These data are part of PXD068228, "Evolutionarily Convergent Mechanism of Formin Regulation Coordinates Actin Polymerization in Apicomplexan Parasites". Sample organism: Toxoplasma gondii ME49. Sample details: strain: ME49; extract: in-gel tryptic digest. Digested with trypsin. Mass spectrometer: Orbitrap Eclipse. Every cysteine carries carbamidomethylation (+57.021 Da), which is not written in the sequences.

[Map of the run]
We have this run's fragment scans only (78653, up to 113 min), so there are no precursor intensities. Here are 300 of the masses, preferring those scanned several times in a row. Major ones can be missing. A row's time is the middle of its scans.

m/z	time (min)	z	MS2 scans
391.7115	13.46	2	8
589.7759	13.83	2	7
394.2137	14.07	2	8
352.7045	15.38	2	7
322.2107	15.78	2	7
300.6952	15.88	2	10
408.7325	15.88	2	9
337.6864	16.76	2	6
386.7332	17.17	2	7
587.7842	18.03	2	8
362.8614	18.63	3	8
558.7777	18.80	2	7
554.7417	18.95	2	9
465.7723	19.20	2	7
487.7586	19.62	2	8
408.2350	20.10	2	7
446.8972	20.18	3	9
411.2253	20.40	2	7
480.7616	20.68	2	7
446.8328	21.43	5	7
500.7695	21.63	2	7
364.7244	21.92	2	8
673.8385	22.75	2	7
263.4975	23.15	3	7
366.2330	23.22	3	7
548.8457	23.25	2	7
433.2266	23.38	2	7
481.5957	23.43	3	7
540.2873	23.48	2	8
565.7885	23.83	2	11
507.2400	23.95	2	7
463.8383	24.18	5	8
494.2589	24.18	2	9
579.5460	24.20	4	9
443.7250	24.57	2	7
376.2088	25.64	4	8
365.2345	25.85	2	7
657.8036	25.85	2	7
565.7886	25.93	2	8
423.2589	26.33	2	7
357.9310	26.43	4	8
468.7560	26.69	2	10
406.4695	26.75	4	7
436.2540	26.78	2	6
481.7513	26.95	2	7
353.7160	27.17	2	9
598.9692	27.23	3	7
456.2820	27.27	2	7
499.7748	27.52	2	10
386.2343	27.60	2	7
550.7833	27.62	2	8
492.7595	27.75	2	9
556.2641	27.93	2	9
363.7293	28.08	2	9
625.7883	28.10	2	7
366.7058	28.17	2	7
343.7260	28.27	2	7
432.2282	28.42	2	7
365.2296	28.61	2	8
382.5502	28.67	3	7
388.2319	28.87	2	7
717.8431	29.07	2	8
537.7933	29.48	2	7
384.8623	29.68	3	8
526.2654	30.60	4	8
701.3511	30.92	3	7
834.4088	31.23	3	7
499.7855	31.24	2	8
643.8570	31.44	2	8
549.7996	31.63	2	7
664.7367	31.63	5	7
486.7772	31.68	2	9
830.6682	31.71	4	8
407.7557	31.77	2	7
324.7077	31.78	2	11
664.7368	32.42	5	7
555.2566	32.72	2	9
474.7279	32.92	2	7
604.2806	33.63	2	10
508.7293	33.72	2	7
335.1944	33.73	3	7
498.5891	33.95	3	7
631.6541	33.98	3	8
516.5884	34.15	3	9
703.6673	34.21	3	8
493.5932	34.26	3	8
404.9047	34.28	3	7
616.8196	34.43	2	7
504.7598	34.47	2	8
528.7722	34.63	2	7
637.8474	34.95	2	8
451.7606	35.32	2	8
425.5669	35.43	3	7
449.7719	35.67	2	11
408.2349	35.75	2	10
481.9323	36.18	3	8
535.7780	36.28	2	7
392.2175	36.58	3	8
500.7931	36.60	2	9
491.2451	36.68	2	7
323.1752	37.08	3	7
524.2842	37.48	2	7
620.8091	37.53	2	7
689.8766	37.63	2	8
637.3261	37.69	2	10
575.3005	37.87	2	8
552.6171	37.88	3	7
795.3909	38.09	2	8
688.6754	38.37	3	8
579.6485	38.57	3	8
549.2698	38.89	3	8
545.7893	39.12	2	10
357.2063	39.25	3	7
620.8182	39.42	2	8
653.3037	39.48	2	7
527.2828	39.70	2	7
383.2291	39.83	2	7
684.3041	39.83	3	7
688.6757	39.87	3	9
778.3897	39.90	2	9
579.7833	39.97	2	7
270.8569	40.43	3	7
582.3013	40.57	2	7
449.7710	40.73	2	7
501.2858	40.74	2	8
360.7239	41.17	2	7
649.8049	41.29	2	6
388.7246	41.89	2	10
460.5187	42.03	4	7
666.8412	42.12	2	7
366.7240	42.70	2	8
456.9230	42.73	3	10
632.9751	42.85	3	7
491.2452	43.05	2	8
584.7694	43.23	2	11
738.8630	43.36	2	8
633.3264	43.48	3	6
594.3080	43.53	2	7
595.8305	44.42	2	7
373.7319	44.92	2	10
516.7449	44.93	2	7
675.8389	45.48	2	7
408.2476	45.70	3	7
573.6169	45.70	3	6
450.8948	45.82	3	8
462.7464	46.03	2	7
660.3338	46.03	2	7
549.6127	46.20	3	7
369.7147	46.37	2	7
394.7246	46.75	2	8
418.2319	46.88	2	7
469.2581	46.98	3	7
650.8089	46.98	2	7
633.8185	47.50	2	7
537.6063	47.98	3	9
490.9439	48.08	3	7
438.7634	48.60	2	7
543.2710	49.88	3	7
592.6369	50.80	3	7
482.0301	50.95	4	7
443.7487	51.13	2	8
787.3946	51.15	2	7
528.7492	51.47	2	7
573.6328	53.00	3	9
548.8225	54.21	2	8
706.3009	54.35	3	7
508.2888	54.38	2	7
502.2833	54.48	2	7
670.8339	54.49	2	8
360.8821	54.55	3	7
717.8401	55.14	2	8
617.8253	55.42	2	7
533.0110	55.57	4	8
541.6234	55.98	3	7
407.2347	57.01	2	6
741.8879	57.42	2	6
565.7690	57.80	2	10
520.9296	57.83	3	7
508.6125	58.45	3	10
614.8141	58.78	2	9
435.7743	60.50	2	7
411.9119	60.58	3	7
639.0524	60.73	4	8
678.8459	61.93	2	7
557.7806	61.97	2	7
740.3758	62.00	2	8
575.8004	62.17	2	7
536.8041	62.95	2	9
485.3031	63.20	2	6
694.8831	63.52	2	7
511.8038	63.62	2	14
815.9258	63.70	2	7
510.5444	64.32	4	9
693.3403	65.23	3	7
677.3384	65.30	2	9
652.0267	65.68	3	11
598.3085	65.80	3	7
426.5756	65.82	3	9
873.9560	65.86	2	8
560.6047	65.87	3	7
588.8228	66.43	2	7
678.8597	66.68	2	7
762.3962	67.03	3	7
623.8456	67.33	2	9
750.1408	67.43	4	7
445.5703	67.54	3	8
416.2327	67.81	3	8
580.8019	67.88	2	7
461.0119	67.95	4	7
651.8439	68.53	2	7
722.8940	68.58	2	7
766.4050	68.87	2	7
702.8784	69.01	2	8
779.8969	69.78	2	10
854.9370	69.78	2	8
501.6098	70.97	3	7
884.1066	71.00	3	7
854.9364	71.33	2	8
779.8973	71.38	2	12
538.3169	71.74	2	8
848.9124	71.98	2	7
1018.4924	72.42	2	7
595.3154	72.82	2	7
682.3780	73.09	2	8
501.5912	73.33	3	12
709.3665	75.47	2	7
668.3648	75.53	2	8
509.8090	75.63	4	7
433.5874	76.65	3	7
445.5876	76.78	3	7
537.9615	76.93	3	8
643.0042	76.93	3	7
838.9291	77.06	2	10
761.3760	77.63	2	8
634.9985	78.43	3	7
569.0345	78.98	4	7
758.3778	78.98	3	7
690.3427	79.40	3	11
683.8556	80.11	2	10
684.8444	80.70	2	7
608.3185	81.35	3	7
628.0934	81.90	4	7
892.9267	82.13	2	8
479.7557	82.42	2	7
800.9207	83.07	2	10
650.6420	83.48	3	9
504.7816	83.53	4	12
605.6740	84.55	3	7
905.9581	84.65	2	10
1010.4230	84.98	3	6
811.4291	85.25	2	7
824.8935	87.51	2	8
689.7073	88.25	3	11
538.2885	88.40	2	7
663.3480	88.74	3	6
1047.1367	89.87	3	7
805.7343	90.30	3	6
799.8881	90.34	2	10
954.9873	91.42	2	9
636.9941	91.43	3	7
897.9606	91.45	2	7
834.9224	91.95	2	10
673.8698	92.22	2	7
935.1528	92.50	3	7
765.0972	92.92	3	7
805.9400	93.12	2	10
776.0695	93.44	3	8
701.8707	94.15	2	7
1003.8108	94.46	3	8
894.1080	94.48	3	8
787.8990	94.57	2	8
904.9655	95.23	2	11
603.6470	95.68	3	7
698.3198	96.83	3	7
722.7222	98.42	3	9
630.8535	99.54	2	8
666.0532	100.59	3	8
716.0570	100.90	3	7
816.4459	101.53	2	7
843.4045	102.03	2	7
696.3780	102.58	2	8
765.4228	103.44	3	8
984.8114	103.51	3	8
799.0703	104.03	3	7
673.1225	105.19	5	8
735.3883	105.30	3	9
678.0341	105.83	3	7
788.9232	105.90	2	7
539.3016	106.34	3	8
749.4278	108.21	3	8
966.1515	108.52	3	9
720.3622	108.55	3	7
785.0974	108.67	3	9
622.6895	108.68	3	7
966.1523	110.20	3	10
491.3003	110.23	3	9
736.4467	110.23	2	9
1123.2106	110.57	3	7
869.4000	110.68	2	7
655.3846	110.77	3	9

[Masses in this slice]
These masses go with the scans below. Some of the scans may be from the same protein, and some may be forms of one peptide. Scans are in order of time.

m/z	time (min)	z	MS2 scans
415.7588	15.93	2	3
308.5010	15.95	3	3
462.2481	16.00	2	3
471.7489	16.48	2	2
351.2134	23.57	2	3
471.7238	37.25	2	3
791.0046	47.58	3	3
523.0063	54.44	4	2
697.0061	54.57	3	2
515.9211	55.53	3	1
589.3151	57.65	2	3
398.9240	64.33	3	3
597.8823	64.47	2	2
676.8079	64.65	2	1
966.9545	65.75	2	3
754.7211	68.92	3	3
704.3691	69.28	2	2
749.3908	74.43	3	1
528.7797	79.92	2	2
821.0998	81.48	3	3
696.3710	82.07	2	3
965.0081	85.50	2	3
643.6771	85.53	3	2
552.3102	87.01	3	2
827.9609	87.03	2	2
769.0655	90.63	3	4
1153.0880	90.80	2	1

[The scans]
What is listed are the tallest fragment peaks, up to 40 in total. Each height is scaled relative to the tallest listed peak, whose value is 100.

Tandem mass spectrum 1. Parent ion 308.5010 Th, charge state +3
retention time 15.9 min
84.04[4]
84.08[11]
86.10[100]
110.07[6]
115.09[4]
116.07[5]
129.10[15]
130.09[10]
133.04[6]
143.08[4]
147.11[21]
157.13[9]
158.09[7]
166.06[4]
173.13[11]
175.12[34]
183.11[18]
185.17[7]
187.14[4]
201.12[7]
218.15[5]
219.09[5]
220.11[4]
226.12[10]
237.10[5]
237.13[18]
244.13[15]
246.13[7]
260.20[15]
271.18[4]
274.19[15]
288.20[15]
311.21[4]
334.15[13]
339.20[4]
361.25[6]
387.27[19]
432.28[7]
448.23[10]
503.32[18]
Assigned peaks: y1 +R = 175.12, y2 +L = 288.20, y3 +C = 448.23, b2 +VH = 237.13, y1-NH3 = 158.09, y2-NH3 = 271.18, immonium L/I = 86.10, immonium H = 110.07, immonium C(cam) = 133.04
First choice: VHAPACLR, probability 99%
Protein: Choline transporter-like protein (TGME49_220930, S8FAW6)

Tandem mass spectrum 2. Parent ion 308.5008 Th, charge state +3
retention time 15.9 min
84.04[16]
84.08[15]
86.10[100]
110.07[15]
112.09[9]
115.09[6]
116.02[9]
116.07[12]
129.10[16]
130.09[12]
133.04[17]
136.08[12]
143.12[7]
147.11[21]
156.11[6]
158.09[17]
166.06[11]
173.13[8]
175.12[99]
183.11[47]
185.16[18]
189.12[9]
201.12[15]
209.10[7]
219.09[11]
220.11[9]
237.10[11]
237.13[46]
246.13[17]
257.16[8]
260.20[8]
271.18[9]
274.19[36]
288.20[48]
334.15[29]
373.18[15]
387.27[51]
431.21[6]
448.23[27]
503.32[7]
Same precursor as scan 1 and at about the same time. The peaks in common include scan 1's b2, y1, y2 and y3.
Assigned peaks: y1 +R = 175.12, y2 +L = 288.20, y3 +C = 448.23, b2 +VH = 237.13, y1-NH3 = 158.09, y2-NH3 = 271.18, y3-NH3 = 431.21, internal HA = 209.10, immonium L/I = 86.10, immonium H = 110.07, immonium R-NH3 = 112.09, immonium C(cam) = 133.04
First choice: VHAPACLR, probability 99%
Protein: Choline transporter-like protein (TGME49_220930, S8FAW6)

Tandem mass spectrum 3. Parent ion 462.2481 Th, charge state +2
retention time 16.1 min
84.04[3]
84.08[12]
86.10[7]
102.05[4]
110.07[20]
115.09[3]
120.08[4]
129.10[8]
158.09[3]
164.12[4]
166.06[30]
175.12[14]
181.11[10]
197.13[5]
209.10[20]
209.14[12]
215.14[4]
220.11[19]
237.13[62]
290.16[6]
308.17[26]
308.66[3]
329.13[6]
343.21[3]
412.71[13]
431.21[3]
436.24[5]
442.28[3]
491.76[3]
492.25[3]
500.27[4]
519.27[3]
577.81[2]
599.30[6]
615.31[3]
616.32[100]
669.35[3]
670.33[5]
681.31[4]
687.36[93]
Assigned peaks: y1 +R = 175.12, y4 +ACL = 519.27, y5 +P = 616.32, y5++ = 308.66, y6 +A = 687.36, y7++ +H = 412.71, b2 +VH = 237.13, b3 +A = 308.17, y1-NH3 = 158.09, y3-NH3 = 431.21, y5-NH3 = 599.30, y6-NH3 = 670.33, b3-H2O = 290.16, a2 = 209.14, internal HA-CO = 181.11, internal HA = 209.10, internal PAC = 329.13, immonium L/I = 86.10, immonium H = 110.07
First choice: VHAPACLR, probability 99%
Protein: Choline transporter-like protein (TGME49_220930, S8FAW6)

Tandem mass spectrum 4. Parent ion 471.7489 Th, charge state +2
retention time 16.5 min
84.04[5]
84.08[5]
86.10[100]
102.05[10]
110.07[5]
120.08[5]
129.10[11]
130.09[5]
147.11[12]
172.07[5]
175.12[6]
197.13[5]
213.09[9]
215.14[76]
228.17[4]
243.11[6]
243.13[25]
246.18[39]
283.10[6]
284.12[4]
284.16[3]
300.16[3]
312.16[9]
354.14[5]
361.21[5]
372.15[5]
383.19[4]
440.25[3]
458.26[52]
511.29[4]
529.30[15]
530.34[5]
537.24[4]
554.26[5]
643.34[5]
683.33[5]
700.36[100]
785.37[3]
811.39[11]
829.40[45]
Assigned peaks: y1 +K = 147.11, y2 +V = 246.18, y3 +D = 361.21, y4 +P = 458.26, y5 +A = 529.30, y6 +N = 643.34, y7 +G = 700.36, y8 +E = 829.40, b2 +LE = 243.13, b3 +G = 300.16, y1-H2O = 129.10, y1-NH3 = 130.09, y2-H2O = 228.17, y4-H2O = 440.25, y8-H2O = 811.39, a2 = 215.14, internal GN = 172.07, internal PD = 213.09, internal GNA = 243.11, internal APD = 284.12, internal PDV = 312.16, internal EGNA = 372.15, internal APDV = 383.19, immonium E-H2O = 84.04, immonium K-NH3 = 84.08, immonium L/I = 86.10, immonium E = 102.05
First choice: LEGNAPDVK, probability 99%
Protein: Pyridine nucleotide-disulfide oxidoreductase domain-containing protein (TGME49_207620, A0A125YZL8)

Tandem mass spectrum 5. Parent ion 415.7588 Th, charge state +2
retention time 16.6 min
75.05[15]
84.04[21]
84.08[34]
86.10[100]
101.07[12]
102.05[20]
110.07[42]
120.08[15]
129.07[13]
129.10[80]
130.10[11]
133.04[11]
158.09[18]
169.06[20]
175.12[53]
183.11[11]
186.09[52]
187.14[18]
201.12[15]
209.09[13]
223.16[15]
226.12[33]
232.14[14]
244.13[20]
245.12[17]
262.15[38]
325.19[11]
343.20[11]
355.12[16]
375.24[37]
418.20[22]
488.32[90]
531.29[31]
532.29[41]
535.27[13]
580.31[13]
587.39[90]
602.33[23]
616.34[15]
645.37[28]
Assigned peaks: y1 +R = 175.12, y2 +S = 262.15, y3 +L = 375.24, y4 +L = 488.32, y5 +V = 587.39, b2 +DK = 244.13, b3 +V = 343.20, y1-NH3 = 158.09, y2-NH3 = 245.12, b2-H2O = 226.12, b3-H2O = 325.19, internal LS-H2O = 183.11, internal LS = 201.12, immonium K-NH3 = 84.08, immonium L/I = 86.10
First choice: DKVLLSR, probability 85%
Protein: Pyridine nucleotide-disulfide oxidoreductase domain-containing protein (TGME49_207620, A0A125YZL8)

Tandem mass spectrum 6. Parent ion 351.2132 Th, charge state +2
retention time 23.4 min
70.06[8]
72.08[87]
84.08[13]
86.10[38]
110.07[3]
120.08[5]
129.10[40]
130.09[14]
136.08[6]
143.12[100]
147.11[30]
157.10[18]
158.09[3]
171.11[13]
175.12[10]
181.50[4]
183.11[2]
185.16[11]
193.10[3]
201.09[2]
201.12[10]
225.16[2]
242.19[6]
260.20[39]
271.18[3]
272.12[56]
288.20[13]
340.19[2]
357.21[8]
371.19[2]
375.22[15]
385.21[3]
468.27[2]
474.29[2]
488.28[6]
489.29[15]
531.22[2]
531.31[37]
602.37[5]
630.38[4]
Assigned peaks: y1 +K = 147.11, y2 +L = 260.20, y3 +D = 375.22, y4 +V = 474.29, y5 +G = 531.31, y6 +V = 630.38, b2 +AV = 171.11, y1-H2O = 129.10, y1-NH3 = 130.09, y2-H2O = 242.19, y3-H2O = 357.21, a2 = 143.12, internal VG = 157.10, internal GVD = 272.12, internal VGVD = 371.19, internal GVDL = 385.21, immonium V = 72.08, immonium K-NH3 = 84.08, immonium L/I = 86.10
First choice: AVGVDLK, probability 99%
Protein: Pyridine nucleotide-disulfide oxidoreductase domain-containing protein (TGME49_207620, A0A125YZL8)

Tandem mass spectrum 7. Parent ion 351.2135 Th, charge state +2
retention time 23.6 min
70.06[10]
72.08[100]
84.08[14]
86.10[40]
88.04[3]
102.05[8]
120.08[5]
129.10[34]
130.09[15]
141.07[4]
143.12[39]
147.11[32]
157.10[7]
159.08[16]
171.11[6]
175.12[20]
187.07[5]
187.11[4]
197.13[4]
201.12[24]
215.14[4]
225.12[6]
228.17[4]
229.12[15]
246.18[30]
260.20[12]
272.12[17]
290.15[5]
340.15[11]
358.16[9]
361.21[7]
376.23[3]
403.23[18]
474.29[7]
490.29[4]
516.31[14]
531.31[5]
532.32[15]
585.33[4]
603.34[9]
Same precursor as scan 6 and at about the same time. Recurring here: that scan's b2, y1, y2, y4 and y5.
Assigned peaks: y1 +K = 147.11, y2 +L = 260.20, y4 +VD = 474.29, y5 +G = 531.31, b2 +AV = 171.11, y1-H2O = 129.10, y1-NH3 = 130.09, a2 = 143.12, internal VG = 157.10, internal DL-CO = 201.12, internal DL = 229.12, internal GVD = 272.12, immonium V = 72.08, immonium K-NH3 = 84.08, immonium L/I = 86.10, immonium D = 88.04
First choice: AVGVDLK, probability 90%
Protein: Pyridine nucleotide-disulfide oxidoreductase domain-containing protein (TGME49_207620, A0A125YZL8)

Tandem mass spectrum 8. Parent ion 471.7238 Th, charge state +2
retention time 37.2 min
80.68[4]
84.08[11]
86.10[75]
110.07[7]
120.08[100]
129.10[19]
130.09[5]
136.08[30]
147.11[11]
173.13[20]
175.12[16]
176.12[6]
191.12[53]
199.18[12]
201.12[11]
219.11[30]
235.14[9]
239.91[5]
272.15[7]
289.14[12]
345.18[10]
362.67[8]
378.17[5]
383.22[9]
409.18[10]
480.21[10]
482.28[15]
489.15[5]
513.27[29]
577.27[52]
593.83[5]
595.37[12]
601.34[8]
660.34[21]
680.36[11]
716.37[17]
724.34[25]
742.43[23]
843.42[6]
Assigned peaks: y1 +K = 147.11, y3 +M[+15.9949]D = 409.18, y4 +A = 480.21, y5 +P = 577.27, y5++ = 289.14, y6 +F = 724.34, y6++ = 362.67, b2 +AF = 219.11, y1-H2O = 129.10, y1-NH3 = 130.09, y3-CH4SO = 345.18, y5-CH4SO = 513.27, y6-CH4SO = 660.34, a2 = 191.12, immonium K-NH3 = 84.08, immonium F = 120.08
First choice: AFFPAM[+15.9949]DK, probability 99%
Protein: Choline transporter-like protein (TGME49_220930, S8FAW6)

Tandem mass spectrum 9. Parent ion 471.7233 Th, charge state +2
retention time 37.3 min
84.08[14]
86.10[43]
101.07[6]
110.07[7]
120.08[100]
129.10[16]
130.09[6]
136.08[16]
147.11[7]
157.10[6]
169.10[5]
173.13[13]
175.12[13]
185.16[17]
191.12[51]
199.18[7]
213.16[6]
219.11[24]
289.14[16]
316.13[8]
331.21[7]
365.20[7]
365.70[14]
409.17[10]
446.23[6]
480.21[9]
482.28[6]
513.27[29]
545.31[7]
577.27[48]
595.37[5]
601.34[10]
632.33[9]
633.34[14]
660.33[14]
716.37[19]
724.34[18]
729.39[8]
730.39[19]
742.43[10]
The same precursor as scan 8 and at about the same time. The peaks in common include scan 8's b2, y1, y3, y4, y5, y5++ and y6.
Assigned peaks: y1 +K = 147.11, y3 +M[+15.9949]D = 409.17, y4 +A = 480.21, y5 +P = 577.27, y5++ = 289.14, y6 +F = 724.34, b2 +AF = 219.11, y1-H2O = 129.10, y1-NH3 = 130.09, y5-CH4SO = 513.27, y6-CH4SO = 660.33, a2 = 191.12, internal PA = 169.10, internal PAM[+15.9949] = 316.13, immonium K-NH3 = 84.08, immonium F = 120.08
First choice: AFFPAM[+15.9949]DK, probability 99%
Protein: Choline transporter-like protein (TGME49_220930, S8FAW6)

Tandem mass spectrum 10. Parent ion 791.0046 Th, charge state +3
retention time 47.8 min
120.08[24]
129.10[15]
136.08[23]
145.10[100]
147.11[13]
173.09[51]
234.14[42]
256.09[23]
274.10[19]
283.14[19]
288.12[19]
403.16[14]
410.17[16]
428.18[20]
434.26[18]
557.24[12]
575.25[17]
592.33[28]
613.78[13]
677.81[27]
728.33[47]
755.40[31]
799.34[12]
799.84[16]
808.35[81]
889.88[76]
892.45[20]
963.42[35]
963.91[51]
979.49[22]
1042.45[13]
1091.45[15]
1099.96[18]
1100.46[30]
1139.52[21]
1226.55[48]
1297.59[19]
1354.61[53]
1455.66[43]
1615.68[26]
Assigned peaks: y1 +K = 147.11, y2 +S = 234.14, y4 +SL = 434.26, y6 +SA = 592.33, y7 +Y = 755.40, y8 +H = 892.45, y9 +S = 979.49, y10 +C = 1139.52, y11 +S = 1226.55, y11++ = 613.78, y12 +A = 1297.59, y13 +G = 1354.61, y13++ = 677.81, y14 +T = 1455.66, y14++ = 728.33, y15 +C = 1615.68, y15++ = 808.35, y16++ +Y = 889.88, y17++ +F = 963.42, y19++ +GT = 1042.45, y20++ +D = 1099.96, b2 +TA = 173.09, b3 +D = 288.12, y1-H2O = 129.10, y15-H2O++ = 799.34, y15-NH3++ = 799.84, y20-NH3++ = 1091.45, b5-H2O = 428.18, b6-H2O = 575.25, a2 = 145.10, internal DGT-H2O = 256.09, internal DGT = 274.10, immonium F = 120.08, immonium Y = 136.08, y17++ isotope = 963.91, y20++ isotope = 1100.46
First choice: TADGTFYCTGASCSHYSASLSK, probability 99%
Protein: Pyridine nucleotide-disulfide oxidoreductase domain-containing protein (TGME49_207620, A0A125YZL8)

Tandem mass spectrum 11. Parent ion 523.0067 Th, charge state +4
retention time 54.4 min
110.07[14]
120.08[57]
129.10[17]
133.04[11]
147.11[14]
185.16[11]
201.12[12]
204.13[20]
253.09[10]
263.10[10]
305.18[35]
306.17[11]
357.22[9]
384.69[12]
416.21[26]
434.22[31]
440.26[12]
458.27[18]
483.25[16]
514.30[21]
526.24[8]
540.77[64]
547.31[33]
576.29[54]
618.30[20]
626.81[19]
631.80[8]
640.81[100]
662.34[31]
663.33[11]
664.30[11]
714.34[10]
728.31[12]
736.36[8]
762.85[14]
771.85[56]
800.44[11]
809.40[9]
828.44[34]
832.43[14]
Assigned peaks: y1 +K = 147.11, y2 +G = 204.13, y3 +T = 305.18, y4 +E = 434.22, y5 +L = 547.31, y6 +D = 662.34, y7 +F = 809.40, y13++ = 736.36, b3 +RTV = 357.22, b4 +T = 458.27, b5 +C = 618.30, b7 +PL = 828.44, b8++ +H = 483.25, b9++ +D = 540.77, b10++ +A = 576.29, b11++ +E = 640.81, b12++ +F = 714.34, b13++ +D = 771.85, y1-H2O = 129.10, y4-H2O = 416.21, b4-H2O = 440.26, b11-H2O++ = 631.80, b13-H2O++ = 762.85, a7 = 800.44, internal TV = 201.12, internal HD = 253.09, internal FD = 263.10, immonium H = 110.07, immonium F = 120.08, immonium C(cam) = 133.04
First choice: RTVTCPLHDAEFDLETGK, probability 99%
Protein: Pyridine nucleotide-disulfide oxidoreductase domain-containing protein (TGME49_207620, A0A125YZL8)

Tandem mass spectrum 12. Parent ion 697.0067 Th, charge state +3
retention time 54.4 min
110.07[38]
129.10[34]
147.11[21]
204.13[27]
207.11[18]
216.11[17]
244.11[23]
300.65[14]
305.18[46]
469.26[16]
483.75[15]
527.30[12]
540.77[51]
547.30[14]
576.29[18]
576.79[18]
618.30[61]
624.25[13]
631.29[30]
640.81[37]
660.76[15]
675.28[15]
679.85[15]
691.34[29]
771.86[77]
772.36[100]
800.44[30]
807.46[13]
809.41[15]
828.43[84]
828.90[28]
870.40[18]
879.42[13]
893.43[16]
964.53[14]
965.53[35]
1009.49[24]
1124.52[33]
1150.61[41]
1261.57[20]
The same neutral mass as scan 11, in a different charge state and at about the same time. Recurring here: that scan's b10++, b11++, b13++, y1, y2, y3, y5 and y7.
Assigned peaks: y1 +K = 147.11, y2 +G = 204.13, y3 +T = 305.18, y5 +LE = 547.30, y7 +FD = 809.41, y9 +AE = 1009.49, y10 +D = 1124.52, y11 +H = 1261.57, y11++ = 631.29, b5 = 618.30, b7 +PL = 828.43, b9++ +HD = 540.77, b10++ +A = 576.29, b11++ +E = 640.81, b13++ +FD = 771.86, y1-H2O = 129.10, b5-H2O++ = 300.65, precursor-NH3+++ = 691.34, immonium H = 110.07, b10++ isotope = 576.79, b13++ isotope = 772.36
First choice: RTVTCPLHDAEFDLETGK, probability 99%
Protein: Pyridine nucleotide-disulfide oxidoreductase domain-containing protein (TGME49_207620, A0A125YZL8)

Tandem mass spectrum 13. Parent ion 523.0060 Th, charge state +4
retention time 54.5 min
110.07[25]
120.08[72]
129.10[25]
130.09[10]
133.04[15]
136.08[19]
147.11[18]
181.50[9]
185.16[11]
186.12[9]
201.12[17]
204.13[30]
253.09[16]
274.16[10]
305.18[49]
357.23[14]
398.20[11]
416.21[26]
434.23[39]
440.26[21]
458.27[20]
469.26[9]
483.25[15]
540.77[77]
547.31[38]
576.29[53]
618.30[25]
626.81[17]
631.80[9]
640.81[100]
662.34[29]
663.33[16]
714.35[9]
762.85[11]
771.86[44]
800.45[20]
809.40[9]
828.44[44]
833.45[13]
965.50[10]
Same precursor as scan 11 and at about the same time. Shared peaks include scan 11's b13++, y1, y2, y3, y4, y5, y6 and y7.
Assigned peaks: y1 +K = 147.11, y2 +G = 204.13, y3 +T = 305.18, y4 +E = 434.23, y5 +L = 547.31, y5++ = 274.16, y6 +D = 662.34, y7 +F = 809.40, b3 +RTV = 357.23, b4 +T = 458.27, b5 +C = 618.30, b7 +PL = 828.44, b8 +H = 965.50, b8++ = 483.25, b9++ +D = 540.77, b10++ +A = 576.29, b11++ +E = 640.81, b13++ +FD = 771.86, y1-H2O = 129.10, y1-NH3 = 130.09, y2-H2O = 186.12, y4-H2O = 416.21, b4-H2O = 440.26, b11-H2O++ = 631.80, b13-H2O++ = 762.85, a7 = 800.45, internal TV = 201.12, internal HD = 253.09, immonium H = 110.07, immonium F = 120.08, immonium C(cam) = 133.04
First choice: RTVTCPLHDAEFDLETGK, probability 99%
Protein: Pyridine nucleotide-disulfide oxidoreductase domain-containing protein (TGME49_207620, A0A125YZL8)

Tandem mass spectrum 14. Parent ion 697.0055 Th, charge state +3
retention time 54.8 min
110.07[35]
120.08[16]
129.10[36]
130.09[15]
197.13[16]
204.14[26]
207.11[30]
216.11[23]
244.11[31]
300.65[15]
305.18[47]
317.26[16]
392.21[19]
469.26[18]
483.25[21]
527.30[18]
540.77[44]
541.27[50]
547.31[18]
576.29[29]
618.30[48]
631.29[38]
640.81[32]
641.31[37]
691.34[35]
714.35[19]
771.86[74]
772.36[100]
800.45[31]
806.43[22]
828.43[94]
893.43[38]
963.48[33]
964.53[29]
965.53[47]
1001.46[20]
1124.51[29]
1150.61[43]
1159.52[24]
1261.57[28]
Same neutral mass as scan 13, in a different charge state and at about the same time. Shared peaks include that scan's b8++, b9++, b10++, b11++, b13++, y2, y3 and y5.
Assigned peaks: y2 +GK = 204.14, y3 +T = 305.18, y5 +LE = 547.31, y10 = 1124.51, y11 +H = 1261.57, y11++ = 631.29, b5 = 618.30, b7 +PL = 828.43, b8++ +H = 483.25, b9++ +D = 540.77, b10++ +A = 576.29, b11++ +E = 640.81, b12++ +F = 714.35, b13++ +D = 771.86, y1-H2O = 129.10, y1-NH3 = 130.09, b5-H2O++ = 300.65, a7 = 800.45, precursor-NH3+++ = 691.34, immonium H = 110.07, immonium F = 120.08, b9++ isotope = 541.27, b11++ isotope = 641.31, b13++ isotope = 772.36
First choice: RTVTCPLHDAEFDLETGK, probability 99%
Protein: Pyridine nucleotide-disulfide oxidoreductase domain-containing protein (TGME49_207620, A0A125YZL8)

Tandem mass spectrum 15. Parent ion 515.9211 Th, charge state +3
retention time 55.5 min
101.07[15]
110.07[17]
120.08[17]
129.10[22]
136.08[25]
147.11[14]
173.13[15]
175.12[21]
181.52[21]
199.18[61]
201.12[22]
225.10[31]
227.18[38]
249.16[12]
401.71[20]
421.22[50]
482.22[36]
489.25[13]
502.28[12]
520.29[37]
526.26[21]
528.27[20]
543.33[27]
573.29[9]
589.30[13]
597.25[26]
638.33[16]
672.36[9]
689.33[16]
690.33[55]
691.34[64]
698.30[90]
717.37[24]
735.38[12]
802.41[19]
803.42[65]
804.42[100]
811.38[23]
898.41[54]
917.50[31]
Assigned peaks: y1 +R = 175.12, y3 +CF = 482.22, y4 +D = 597.25, y5 +T = 698.30, y6 +L = 811.38, y7 +S = 898.41, b2 +HS = 225.10, b4 +PV = 421.22, b5 +V = 520.29, b7 +QS = 735.38, b5-H2O = 502.28, b7-H2O = 717.37, immonium Q = 101.07, immonium H = 110.07, immonium F = 120.08
First choice: HSPVVQSLTDCFR, probability 99%
Protein: Choline transporter-like protein (TGME49_220930, S8FAW6)

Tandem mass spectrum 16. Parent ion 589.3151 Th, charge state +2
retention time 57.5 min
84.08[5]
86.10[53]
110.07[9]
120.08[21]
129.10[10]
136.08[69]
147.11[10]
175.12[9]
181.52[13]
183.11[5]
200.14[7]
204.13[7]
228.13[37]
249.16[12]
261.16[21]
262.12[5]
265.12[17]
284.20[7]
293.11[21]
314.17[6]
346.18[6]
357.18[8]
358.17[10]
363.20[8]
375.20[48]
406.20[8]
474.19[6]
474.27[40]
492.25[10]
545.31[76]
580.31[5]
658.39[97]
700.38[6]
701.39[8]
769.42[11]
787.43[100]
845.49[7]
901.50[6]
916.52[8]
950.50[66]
Assigned peaks: y1 +K = 147.11, y2 +G = 204.13, y3 +G = 261.16, y4 +N = 375.20, y5 +V = 474.27, y6 +A = 545.31, y7 +L = 658.39, y8 +E = 787.43, y9 +Y = 950.50, b3 +GGL = 228.13, y1-H2O = 129.10, y4-NH3 = 358.17, y8-H2O = 769.42, a3 = 200.14, precursor-H2O++ = 580.31, internal YE-CO = 265.12, internal LAV = 284.20, internal YE = 293.11, internal ELA = 314.17, internal LYE = 406.20, immonium K-NH3 = 84.08, immonium L/I = 86.10, immonium Y = 136.08
First choice: GGLYELAVNGGK, probability 99%
Protein: Pyridine nucleotide-disulfide oxidoreductase domain-containing protein (TGME49_207620, A0A125YZL8)

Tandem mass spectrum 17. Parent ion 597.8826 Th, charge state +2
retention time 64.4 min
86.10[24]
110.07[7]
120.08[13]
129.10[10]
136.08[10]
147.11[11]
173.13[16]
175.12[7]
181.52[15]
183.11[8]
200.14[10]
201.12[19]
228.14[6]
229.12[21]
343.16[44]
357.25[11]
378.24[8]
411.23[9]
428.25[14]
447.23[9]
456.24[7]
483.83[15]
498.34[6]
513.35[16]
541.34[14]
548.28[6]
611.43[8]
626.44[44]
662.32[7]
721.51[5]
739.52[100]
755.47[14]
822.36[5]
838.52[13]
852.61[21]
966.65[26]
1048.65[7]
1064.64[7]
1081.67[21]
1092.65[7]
Assigned peaks: y1 +K = 147.11, y3 +PL = 357.25, y4 +R = 513.35, y5 +L = 626.44, y6 +L = 739.52, y7 +I = 852.61, y8 +N = 966.65, y8++ = 483.83, y9 +D = 1081.67, y9++ = 541.34, b2 +LD = 229.12, b3 +N = 343.16, b4 +I = 456.24, b7 +LLR = 838.52, b9 +PL = 1048.65, y1-H2O = 129.10, y9-NH3 = 1064.64, a2 = 201.12, a4 = 428.25, internal NI-CO = 200.14, internal NI = 228.14, immonium L/I = 86.10
First choice: LDNILLRPLK, probability 99%
Protein: Pyridine nucleotide-disulfide oxidoreductase domain-containing protein (TGME49_207620, A0A125YZL8)

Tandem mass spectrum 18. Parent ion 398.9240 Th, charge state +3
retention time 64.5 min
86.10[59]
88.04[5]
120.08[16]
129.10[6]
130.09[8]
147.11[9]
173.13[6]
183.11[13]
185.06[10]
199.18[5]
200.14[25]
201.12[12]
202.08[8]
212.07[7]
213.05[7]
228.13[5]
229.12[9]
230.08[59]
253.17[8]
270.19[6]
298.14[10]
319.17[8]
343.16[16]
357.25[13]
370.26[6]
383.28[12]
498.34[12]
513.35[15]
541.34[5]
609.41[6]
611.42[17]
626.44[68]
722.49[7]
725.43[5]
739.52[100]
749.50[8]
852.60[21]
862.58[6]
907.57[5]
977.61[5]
Same neutral mass as scan 17, at another charge and at about the same time. Recurring here: scan 17's b3, y1, y3, y4, y5, y6, y7 and y9++.
Assigned peaks: y1 +K = 147.11, y3 +PL = 357.25, y4 +R = 513.35, y5 +L = 626.44, y6 +L = 739.52, y6++ = 370.26, y7 +I = 852.60, y9++ +DN = 541.34, b2 +LD = 229.12, b3 +N = 343.16, y1-H2O = 129.10, y1-NH3 = 130.09, y5-NH3 = 609.41, y6-NH3 = 722.49, a2 = 201.12, internal NI-CO = 200.14, internal DN-CO = 202.08, internal NI = 228.13, internal DN = 230.08, internal LR = 270.19, internal LLR = 383.28, immonium L/I = 86.10, immonium D = 88.04
First choice: LDNILLRPLK, probability 99%
Protein: Pyridine nucleotide-disulfide oxidoreductase domain-containing protein (TGME49_207620, A0A125YZL8)

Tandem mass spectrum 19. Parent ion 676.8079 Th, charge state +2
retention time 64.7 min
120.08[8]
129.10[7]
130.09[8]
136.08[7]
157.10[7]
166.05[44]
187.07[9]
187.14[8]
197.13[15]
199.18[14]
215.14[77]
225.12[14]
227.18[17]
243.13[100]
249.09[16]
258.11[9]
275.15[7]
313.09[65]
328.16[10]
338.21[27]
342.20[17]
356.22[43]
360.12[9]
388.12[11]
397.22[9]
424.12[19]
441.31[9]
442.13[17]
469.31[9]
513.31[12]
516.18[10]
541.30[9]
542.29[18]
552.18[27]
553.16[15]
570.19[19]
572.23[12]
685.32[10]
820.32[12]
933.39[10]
Assigned peaks: y1 +M[+15.9949] = 166.05, y2 +M[+15.9949] = 313.09, y3 +E = 442.13, y4 +Q = 570.19, b2 +EL = 243.13, b3 +L = 356.22, b4 +L = 469.31, y2-CH4SO = 249.09, y3-H2O = 424.12, y4-H2O = 552.18, y4-NH3 = 553.16, y7-CH4SO = 820.32, b2-H2O = 225.12, b3-H2O = 338.21, a2 = 215.14, internal DA = 187.07, internal LL-CO = 199.18, internal LL = 227.18, internal QE = 258.11, internal AQQ = 328.16, internal LLD = 342.20
First choice: ELLLDAQQEM[+15.9949]M[+15.9949], probability 99%
Protein: Choline transporter-like protein (TGME49_220930, S8FAW6)

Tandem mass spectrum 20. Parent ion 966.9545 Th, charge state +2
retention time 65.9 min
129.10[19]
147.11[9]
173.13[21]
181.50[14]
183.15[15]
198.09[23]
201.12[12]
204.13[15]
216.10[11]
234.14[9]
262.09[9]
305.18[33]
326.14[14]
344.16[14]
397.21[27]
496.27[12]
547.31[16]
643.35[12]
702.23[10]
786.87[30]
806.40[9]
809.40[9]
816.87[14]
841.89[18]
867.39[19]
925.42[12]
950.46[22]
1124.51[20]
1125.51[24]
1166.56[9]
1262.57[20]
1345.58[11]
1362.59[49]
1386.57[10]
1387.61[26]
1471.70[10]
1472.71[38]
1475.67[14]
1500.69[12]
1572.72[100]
Compared with scan 14, this peptide measures about 156.10 Da lighter. The peaks in common include that scan's y2, y3 and y5.
Assigned peaks: y1 +K = 147.11, y2 +G = 204.13, y3 +T = 305.18, y5 +LE = 547.31, y13 = 1471.70, b2 +TV = 201.12, b7 = 809.40, b10 +DAE = 1124.51, y1-H2O = 129.10, a2 = 173.13, b10 isotope = 1125.51
First choice: TVTCPLHDAEFDLETGK, probability 99%
Protein: Pyridine nucleotide-disulfide oxidoreductase domain-containing protein (TGME49_207620, A0A125YZL8)

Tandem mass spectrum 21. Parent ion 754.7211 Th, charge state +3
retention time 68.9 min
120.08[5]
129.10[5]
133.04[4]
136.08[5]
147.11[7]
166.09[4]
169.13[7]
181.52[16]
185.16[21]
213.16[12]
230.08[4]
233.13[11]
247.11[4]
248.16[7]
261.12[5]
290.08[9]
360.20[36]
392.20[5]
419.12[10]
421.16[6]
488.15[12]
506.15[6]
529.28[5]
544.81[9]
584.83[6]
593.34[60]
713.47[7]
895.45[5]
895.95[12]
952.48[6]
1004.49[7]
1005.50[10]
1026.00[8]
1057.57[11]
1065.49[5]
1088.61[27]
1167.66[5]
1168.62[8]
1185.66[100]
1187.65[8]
Assigned peaks: y1 +K = 147.11, y2 +T = 248.16, y6 = 713.47, y9 +PYD = 1088.61, y9++ = 544.81, y10 +P = 1185.66, y10++ = 593.34, y15++ = 895.45, b2 +IV = 213.16, b3 +M[+15.9949] = 360.20, y1-H2O = 129.10, y10-H2O = 1167.66, a2 = 185.16, internal M[+15.9949]I-CO = 233.13, internal VM[+15.9949] = 247.11, internal M[+15.9949]I = 261.12, internal CE = 290.08, internal CEE = 419.12, internal M[+15.9949]IC = 421.16, internal CEES = 506.15, immonium C(cam) = 133.04, immonium Y = 136.08
First choice: IVM[+15.9949]ICEESVPPYDRPVLTK, probability 90%
Protein: Pyridine nucleotide-disulfide oxidoreductase domain-containing protein (TGME49_207620, A0A125YZL8)

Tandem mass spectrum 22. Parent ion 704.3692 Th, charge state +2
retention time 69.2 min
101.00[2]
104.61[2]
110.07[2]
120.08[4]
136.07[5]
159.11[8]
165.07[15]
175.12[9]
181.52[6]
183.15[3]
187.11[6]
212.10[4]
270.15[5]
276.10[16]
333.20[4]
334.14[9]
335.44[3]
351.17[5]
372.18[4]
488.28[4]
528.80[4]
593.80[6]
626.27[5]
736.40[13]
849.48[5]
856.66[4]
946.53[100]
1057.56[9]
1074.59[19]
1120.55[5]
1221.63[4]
Assigned peaks: y1 +R = 175.12, y4 +VVD = 488.28, y6 +TF = 736.40, y7 +I = 849.48, y8 +P = 946.53, y9 +Q = 1074.59, y10 +M[+15.9949] = 1221.63, b2 +SV = 187.11, b3 +M[+15.9949] = 334.14, y9-NH3 = 1057.56, y9-H2O++ = 528.80, b3-CH4SO = 270.15, a2 = 159.11, internal M[+15.9949]Q = 276.10, immonium F = 120.08
First choice: SVM[+15.9949]QPITFVVDR, probability 99%
Protein: Choline transporter-like protein (TGME49_220930, S8FAW6)

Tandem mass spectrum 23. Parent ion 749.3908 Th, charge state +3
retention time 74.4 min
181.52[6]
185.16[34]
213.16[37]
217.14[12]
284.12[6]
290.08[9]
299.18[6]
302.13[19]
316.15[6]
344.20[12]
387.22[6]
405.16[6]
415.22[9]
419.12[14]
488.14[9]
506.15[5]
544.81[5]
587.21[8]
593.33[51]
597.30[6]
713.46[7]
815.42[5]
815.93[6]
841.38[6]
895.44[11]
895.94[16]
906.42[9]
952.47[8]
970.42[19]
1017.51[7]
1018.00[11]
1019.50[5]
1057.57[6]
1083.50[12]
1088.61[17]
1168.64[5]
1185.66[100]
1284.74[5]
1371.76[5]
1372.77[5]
Compared with scan 21, this peptide measures about 15.99 Da lighter. Shared peaks include that scan's b2, y6, y9, y9++, y10, y10++ and y15++. Moved by the same mass: that scan's b3 to 344.20.
Assigned peaks: y6 = 713.46, y9 +PYD = 1088.61, y9++ = 544.81, y10 +P = 1185.66, y10++ = 593.33, y11 +V = 1284.74, y12 +S = 1371.76, y14++ +EE = 815.42, y15++ +C = 895.44, y17++ +MI = 1017.51, b2 +IV = 213.16, b3 +M = 344.20, y10-NH3 = 1168.64, a2 = 185.16, internal CE = 290.08, internal ESV = 316.15, internal MIC = 405.16, internal CEE = 419.12, internal CEES = 506.15, y14++ isotope = 815.93, y15++ isotope = 895.94, y17++ isotope = 1018.00, y12 isotope = 1372.77
First choice: IVMICEESVPPYDRPVLTK, probability 99%
Protein: Pyridine nucleotide-disulfide oxidoreductase domain-containing protein (TGME49_207620, A0A125YZL8)

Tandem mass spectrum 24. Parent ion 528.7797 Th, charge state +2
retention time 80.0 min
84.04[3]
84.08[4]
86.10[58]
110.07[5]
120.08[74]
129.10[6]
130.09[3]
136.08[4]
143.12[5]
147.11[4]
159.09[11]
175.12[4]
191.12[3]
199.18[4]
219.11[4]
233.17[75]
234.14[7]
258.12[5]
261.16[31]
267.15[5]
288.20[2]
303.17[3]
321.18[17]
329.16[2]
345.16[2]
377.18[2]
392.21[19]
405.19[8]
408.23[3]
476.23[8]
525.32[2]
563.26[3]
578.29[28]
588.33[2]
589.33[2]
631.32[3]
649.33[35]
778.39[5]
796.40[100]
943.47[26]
Assigned peaks: y1 +K = 147.11, y2 +S = 234.14, y3 +S = 321.18, y4 +A = 392.21, y5 +W = 578.29, y6 +A = 649.33, y7 +F = 796.40, y8 +F = 943.47, b2 +LF = 261.16, b3 +F = 408.23, y1-H2O = 129.10, y1-NH3 = 130.09, y3-H2O = 303.17, y6-H2O = 631.32, y7-H2O = 778.39, a2 = 233.17, internal FA-CO = 191.12, internal FA = 219.11, internal AW = 258.12, internal AWA = 329.16, internal WAS = 345.16, internal FAW = 405.19, internal FAWA = 476.23, immonium K-NH3 = 84.08, immonium L/I = 86.10, immonium F = 120.08, immonium W = 159.09
First choice: LFFAWASSK, probability 99%
Protein: Choline transporter-like protein (TGME49_220930, S8FAW6)

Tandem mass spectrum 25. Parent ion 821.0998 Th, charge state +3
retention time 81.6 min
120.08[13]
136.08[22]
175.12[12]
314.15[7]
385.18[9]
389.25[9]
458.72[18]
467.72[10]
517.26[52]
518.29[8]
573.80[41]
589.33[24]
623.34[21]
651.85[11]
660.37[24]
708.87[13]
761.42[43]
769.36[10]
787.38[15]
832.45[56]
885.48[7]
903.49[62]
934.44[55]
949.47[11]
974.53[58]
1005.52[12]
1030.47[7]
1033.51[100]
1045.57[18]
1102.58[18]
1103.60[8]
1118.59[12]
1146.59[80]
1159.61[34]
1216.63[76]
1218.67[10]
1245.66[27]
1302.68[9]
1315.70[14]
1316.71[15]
Assigned peaks: y1 +R = 175.12, y3 +TL = 389.25, y4 +E = 518.29, y5 +A = 589.33, y6 +A = 660.37, y7 +T = 761.42, y8 +A = 832.45, y9 +A = 903.49, y10 +A = 974.53, y11 +A = 1045.57, y12 +G = 1102.58, y13 +G = 1159.61, y14 +G = 1216.63, y15 +V = 1315.70, b7 = 787.38, b8 +F = 934.44, b8++ = 467.72, b9 +V = 1033.51, b9++ = 517.26, b10 +L = 1146.59, b10++ = 573.80, b11 +V = 1245.66, b11++ = 623.34, b12 +G = 1302.68, b12++ = 651.85, b14++ +GG = 708.87, y9-H2O = 885.48, b7-H2O = 769.36, b7-H2O++ = 385.18, b8-H2O++ = 458.72, a9 = 1005.52, a10 = 1118.59, immonium F = 120.08, y15 isotope = 1316.71
First choice: RGQNTETFVLVGGGAAAATAAETLR, probability 99%
Protein: Pyridine nucleotide-disulfide oxidoreductase domain-containing protein (TGME49_207620, A0A125YZL8)

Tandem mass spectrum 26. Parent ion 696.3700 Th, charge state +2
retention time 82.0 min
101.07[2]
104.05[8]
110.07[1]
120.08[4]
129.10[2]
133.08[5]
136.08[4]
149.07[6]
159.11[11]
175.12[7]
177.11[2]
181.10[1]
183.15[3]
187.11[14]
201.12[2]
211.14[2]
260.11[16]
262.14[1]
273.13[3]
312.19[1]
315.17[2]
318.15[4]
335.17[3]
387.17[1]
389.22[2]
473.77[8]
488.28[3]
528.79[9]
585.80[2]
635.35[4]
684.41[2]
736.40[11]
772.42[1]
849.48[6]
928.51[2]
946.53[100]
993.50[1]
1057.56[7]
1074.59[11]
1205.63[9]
Against scan 22, this peptide measures about 16.00 Da lighter. Recurring here: that scan's b2, y1, y4, y6, y7, y8 and y9. Shifted by that mass: that scan's b3 to 318.15, y10 to 1205.63.
Assigned peaks: y1 +R = 175.12, y3 +VD = 389.22, y4 +V = 488.28, y5 +F = 635.35, y6 +T = 736.40, y7 +I = 849.48, y8 +P = 946.53, y8++ = 473.77, y9 +Q = 1074.59, y10 +M = 1205.63, b2 +SV = 187.11, b3 +M = 318.15, y9-NH3 = 1057.56, y9-H2O++ = 528.79, a2 = 159.11, internal PI-CO = 183.15, internal PI = 211.14, internal MQ = 260.11, internal PIT = 312.19, immonium Q = 101.07, immonium M = 104.05, immonium F = 120.08
First choice: SVMQPITFVVDR, probability 99%
Protein: Choline transporter-like protein (TGME49_220930, S8FAW6)

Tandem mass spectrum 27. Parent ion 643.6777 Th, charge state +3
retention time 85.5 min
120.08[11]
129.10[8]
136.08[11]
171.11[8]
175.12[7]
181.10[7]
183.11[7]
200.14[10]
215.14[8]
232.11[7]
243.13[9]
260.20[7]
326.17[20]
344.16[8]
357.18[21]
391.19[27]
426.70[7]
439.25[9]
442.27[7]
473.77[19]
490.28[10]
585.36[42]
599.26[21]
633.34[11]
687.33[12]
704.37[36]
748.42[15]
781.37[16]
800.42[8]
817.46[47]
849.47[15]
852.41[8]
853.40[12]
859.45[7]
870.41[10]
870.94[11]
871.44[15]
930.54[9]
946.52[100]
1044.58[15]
Assigned peaks: y2 +IK = 260.20, y5 +PVE = 585.36, y6 +Y = 748.42, y7 +T = 849.47, y8 +P = 946.52, y8++ = 473.77, b6 = 599.26, b9 +LSA = 870.41, y1-H2O = 129.10, b8-H2O = 781.37, b9-H2O = 852.41, a2 = 232.11, internal EI-CO = 215.14, internal EI = 243.13, internal PVE = 326.17, internal PVEI = 439.25, internal PTYPVE = 687.33, immonium Y = 136.08
First choice: CVNGPALSAIPTYPVEIK, probability 90%
Protein: Pyridine nucleotide-disulfide oxidoreductase domain-containing protein (TGME49_207620, A0A125YZL8)

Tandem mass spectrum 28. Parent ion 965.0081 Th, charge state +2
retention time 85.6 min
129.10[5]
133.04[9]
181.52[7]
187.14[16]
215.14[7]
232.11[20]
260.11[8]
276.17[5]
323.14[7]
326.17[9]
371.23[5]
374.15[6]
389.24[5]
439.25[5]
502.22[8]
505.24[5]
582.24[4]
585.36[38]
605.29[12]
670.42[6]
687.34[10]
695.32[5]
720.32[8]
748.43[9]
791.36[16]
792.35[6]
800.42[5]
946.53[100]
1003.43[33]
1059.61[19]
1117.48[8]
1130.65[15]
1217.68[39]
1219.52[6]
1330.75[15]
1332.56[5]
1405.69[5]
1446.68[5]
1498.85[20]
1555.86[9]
The same neutral mass as scan 27, in a different charge state and at about the same time. The peaks in common include scan 27's y5, y6 and y8.
Assigned peaks: y3 +EIK = 389.24, y5 +PV = 585.36, y6 +Y = 748.43, y8 +PT = 946.53, y9 +I = 1059.61, y10 +A = 1130.65, y11 +S = 1217.68, y12 +L = 1330.75, y14 +PA = 1498.85, y15 +G = 1555.86, b2 +CV = 260.11, b3 +N = 374.15, y1-H2O = 129.10, y3-H2O = 371.23, b6-NH3 = 582.24, b7-NH3 = 695.32, a1 = 133.04, a2 = 232.11, internal PVE = 326.17, internal PVEI = 439.25, internal PTYPVE = 687.34
First choice: CVNGPALSAIPTYPVEIK, probability 99%
Protein: Pyridine nucleotide-disulfide oxidoreductase domain-containing protein (TGME49_207620, A0A125YZL8)

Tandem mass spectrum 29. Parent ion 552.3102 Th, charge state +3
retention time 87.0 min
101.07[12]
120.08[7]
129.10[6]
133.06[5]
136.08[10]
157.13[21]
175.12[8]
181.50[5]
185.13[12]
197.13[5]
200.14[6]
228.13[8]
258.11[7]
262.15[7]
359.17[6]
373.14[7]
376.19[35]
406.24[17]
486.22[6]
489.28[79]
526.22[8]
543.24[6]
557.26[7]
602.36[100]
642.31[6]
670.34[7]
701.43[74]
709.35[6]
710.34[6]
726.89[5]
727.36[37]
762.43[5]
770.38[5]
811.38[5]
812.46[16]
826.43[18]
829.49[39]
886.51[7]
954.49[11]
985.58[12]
Assigned peaks: y1 +R = 175.12, y2 +S = 262.15, y3 +N = 376.19, y4 +L = 489.28, y5 +L = 602.36, y6 +V = 701.43, y7 +Q = 829.49, y9 +GV = 985.58, b2 +AL = 185.13, b5 +QED = 557.26, b6 +L = 670.34, b7 +G = 727.36, b8 +V = 826.43, b9 +Q = 954.49, y3-NH3 = 359.17, y7-NH3 = 812.46, y7-H2O++ = 406.24, y13-H2O++ = 726.89, b7-H2O = 709.35, b7-NH3 = 710.34, a2 = 157.13, internal VQ-CO = 200.14, internal VQ = 228.13, internal QE = 258.11, internal QED = 373.14, internal LQED = 486.22, immonium Q = 101.07
First choice: ALQEDLGVQVLLNSR, probability 99%
Protein: Pyridine nucleotide-disulfide oxidoreductase domain-containing protein (TGME49_207620, A0A125YZL8)

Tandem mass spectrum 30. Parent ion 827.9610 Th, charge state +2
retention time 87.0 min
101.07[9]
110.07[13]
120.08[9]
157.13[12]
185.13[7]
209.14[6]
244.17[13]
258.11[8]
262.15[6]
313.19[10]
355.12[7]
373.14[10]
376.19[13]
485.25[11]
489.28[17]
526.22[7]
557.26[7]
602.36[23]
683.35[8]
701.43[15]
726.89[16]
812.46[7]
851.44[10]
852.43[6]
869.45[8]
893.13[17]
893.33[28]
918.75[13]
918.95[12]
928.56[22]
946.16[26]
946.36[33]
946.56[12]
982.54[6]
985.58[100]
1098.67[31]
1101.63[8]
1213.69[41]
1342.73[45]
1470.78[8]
Same neutral mass as scan 29, in a different charge state and at about the same time. Recurring here: scan 29's b2, b5, y2, y3, y4, y5, y6 and y9.
Assigned peaks: y2 +SR = 262.15, y3 +N = 376.19, y4 +L = 489.28, y5 +L = 602.36, y6 +V = 701.43, y8 +VQ = 928.56, y9 +G = 985.58, y10 +L = 1098.67, y11 +D = 1213.69, y12 +E = 1342.73, y13 +Q = 1470.78, b2 +AL = 185.13, b3 +Q = 313.19, b5 +ED = 557.26, y7-NH3 = 812.46, y13-H2O++ = 726.89, a2 = 157.13, internal QE = 258.11, internal QED-H2O = 355.12, internal QED = 373.14, immonium Q = 101.07
First choice: ALQEDLGVQVLLNSR, probability 99%
Protein: Pyridine nucleotide-disulfide oxidoreductase domain-containing protein (TGME49_207620, A0A125YZL8)

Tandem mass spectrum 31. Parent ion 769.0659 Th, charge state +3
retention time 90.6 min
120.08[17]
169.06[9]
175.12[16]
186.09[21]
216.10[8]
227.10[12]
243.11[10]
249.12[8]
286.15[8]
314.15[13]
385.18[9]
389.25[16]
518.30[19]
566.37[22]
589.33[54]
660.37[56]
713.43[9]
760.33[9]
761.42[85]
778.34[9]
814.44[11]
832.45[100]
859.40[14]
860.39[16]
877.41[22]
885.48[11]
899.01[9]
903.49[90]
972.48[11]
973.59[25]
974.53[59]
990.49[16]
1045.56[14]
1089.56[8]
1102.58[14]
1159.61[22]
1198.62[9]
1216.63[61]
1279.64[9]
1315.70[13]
Against scan 25, the neutral mass is about 156.10 Da lighter. The peaks in common include scan 25's y8, y9, y10, y11, y12, y13, y14 and y15. Moved by the same mass: that scan's b8 to 778.34 (b7 here), b9 to 877.41 (b8 here), b10 to 990.49 (b9 here), b11 to 1089.56 (b10 here).
Assigned peaks: y1 +R = 175.12, y3 +TL = 389.25, y4 +E = 518.30, y5 +A = 589.33, y6 +A = 660.37, y7 +T = 761.42, y8 +A = 832.45, y9 +A = 903.49, y10 +A = 974.53, y11 +A = 1045.56, y12 +G = 1102.58, y13 +G = 1159.61, y14 +G = 1216.63, y15 +V = 1315.70, b2 +GQ = 186.09, b7 = 778.34, b8 +V = 877.41, b9 +L = 990.49, b10 +V = 1089.56, y8-H2O = 814.44, y9-H2O = 885.48, y14-H2O = 1198.62, b2-NH3 = 169.06, b7-H2O = 760.33, b8-H2O = 859.40, b8-NH3 = 860.39, b9-H2O = 972.48, internal NT = 216.10, internal QN = 243.11, internal TF = 249.12, immonium F = 120.08
First choice: GQNTETFVLVGGGAAAATAAETLR, probability 99%
Protein: Pyridine nucleotide-disulfide oxidoreductase domain-containing protein (TGME49_207620, A0A125YZL8)

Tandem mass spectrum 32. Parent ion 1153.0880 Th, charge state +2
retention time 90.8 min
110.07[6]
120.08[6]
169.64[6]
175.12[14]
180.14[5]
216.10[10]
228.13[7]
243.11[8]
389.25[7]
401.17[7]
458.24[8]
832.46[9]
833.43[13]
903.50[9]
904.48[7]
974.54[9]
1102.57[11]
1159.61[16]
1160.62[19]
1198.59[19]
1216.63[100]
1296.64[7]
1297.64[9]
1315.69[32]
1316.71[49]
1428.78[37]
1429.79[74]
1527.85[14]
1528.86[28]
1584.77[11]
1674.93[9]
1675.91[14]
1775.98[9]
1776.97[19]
Same neutral mass as scan 31, at another charge and at about the same time. Recurring here: scan 31's y3, y8, y9, y10, y12, y13, y14 and y15.
Assigned peaks: y1 +R = 175.12, y3 +TL = 389.25, y8 = 832.46, y9 +A = 903.50, y10 +A = 974.54, y12 +GA = 1102.57, y13 +G = 1159.61, y14 +G = 1216.63, y15 +V = 1315.69, y16 +L = 1428.78, y17 +V = 1527.85, y18 +F = 1674.93, y19 +T = 1775.98, b4 = 401.17, internal NT = 216.10, internal QN = 243.11, immonium F = 120.08, y13 isotope = 1160.62, y15 isotope = 1316.71
First choice: GQNTETFVLVGGGAAAATAAETLR, probability 90%
Protein: Pyridine nucleotide-disulfide oxidoreductase domain-containing protein (TGME49_207620, A0A125YZL8)

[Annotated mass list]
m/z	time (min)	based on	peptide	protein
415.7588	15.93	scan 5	DKVLLSR	Pyridine nucleotide-disulfide oxidoreductase domain-containing protein (A0A125YZL8)
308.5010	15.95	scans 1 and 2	VHAPACLR	Choline transporter-like protein (S8FAW6)
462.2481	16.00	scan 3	VHAPACLR	Choline transporter-like protein (S8FAW6)
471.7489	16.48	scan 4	LEGNAPDVK	Pyridine nucleotide-disulfide oxidoreductase domain-containing protein (A0A125YZL8)
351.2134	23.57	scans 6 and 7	AVGVDLK	Pyridine nucleotide-disulfide oxidoreductase domain-containing protein (A0A125YZL8)
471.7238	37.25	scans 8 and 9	AFFPAM[+15.9949]DK	Choline transporter-like protein (S8FAW6)
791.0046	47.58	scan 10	TADGTFYCTGASCSHYSASLSK	Pyridine nucleotide-disulfide oxidoreductase domain-containing protein (A0A125YZL8)
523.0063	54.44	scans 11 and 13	RTVTCPLHDAEFDLETGK	Pyridine nucleotide-disulfide oxidoreductase domain-containing protein (A0A125YZL8)
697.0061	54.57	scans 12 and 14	RTVTCPLHDAEFDLETGK	Pyridine nucleotide-disulfide oxidoreductase domain-containing protein (A0A125YZL8)
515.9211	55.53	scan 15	HSPVVQSLTDCFR	Choline transporter-like protein (S8FAW6)
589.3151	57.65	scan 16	GGLYELAVNGGK	Pyridine nucleotide-disulfide oxidoreductase domain-containing protein (A0A125YZL8)
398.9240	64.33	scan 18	LDNILLRPLK	Pyridine nucleotide-disulfide oxidoreductase domain-containing protein (A0A125YZL8)
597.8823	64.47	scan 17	LDNILLRPLK	Pyridine nucleotide-disulfide oxidoreductase domain-containing protein (A0A125YZL8)
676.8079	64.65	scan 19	ELLLDAQQEM[+15.9949]M[+15.9949]	Choline transporter-like protein (S8FAW6)
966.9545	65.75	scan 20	TVTCPLHDAEFDLETGK	Pyridine nucleotide-disulfide oxidoreductase domain-containing protein (A0A125YZL8)
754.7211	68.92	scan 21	IVM[+15.9949]ICEESVPPYDRPVLTK	Pyridine nucleotide-disulfide oxidoreductase domain-containing protein (A0A125YZL8)
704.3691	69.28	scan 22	SVM[+15.9949]QPITFVVDR	Choline transporter-like protein (S8FAW6)
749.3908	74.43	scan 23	IVMICEESVPPYDRPVLTK	Pyridine nucleotide-disulfide oxidoreductase domain-containing protein (A0A125YZL8)
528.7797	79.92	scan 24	LFFAWASSK	Choline transporter-like protein (S8FAW6)
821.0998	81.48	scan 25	RGQNTETFVLVGGGAAAATAAETLR	Pyridine nucleotide-disulfide oxidoreductase domain-containing protein (A0A125YZL8)
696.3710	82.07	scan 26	SVMQPITFVVDR	Choline transporter-like protein (S8FAW6)
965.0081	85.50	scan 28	CVNGPALSAIPTYPVEIK	Pyridine nucleotide-disulfide oxidoreductase domain-containing protein (A0A125YZL8)
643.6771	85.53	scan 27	CVNGPALSAIPTYPVEIK	Pyridine nucleotide-disulfide oxidoreductase domain-containing protein (A0A125YZL8)
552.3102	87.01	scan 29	ALQEDLGVQVLLNSR	Pyridine nucleotide-disulfide oxidoreductase domain-containing protein (A0A125YZL8)
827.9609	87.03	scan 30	ALQEDLGVQVLLNSR	Pyridine nucleotide-disulfide oxidoreductase domain-containing protein (A0A125YZL8)
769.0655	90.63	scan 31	GQNTETFVLVGGGAAAATAAETLR	Pyridine nucleotide-disulfide oxidoreductase domain-containing protein (A0A125YZL8)
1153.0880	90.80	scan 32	GQNTETFVLVGGGAAAATAAETLR	Pyridine nucleotide-disulfide oxidoreductase domain-containing protein (A0A125YZL8)

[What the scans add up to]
- Scans 1, 2, 3, 8, 9, 15, 19, 22, 24 and 26: 6 peptides of Choline transporter-like protein (TGME49_220930, S8FAW6). These scans cover residues 497-505, 512-536, 551-558 and 669-687 of its 687 residues.
- Scans 4, 5, 6, 7, 10, 11, 12, 13, 14, 16, 17, 18, 20, 21, 23, 25, 27, 28, 29, 30, 31 and 32: 13 peptides of Pyridine nucleotide-disulfide oxidoreductase domain-containing protein (TGME49_207620, A0A125YZL8). These scans cover residues 122-162, 169-204, 229-253, 261-279, 285-316 and 322-330 of its 664 residues.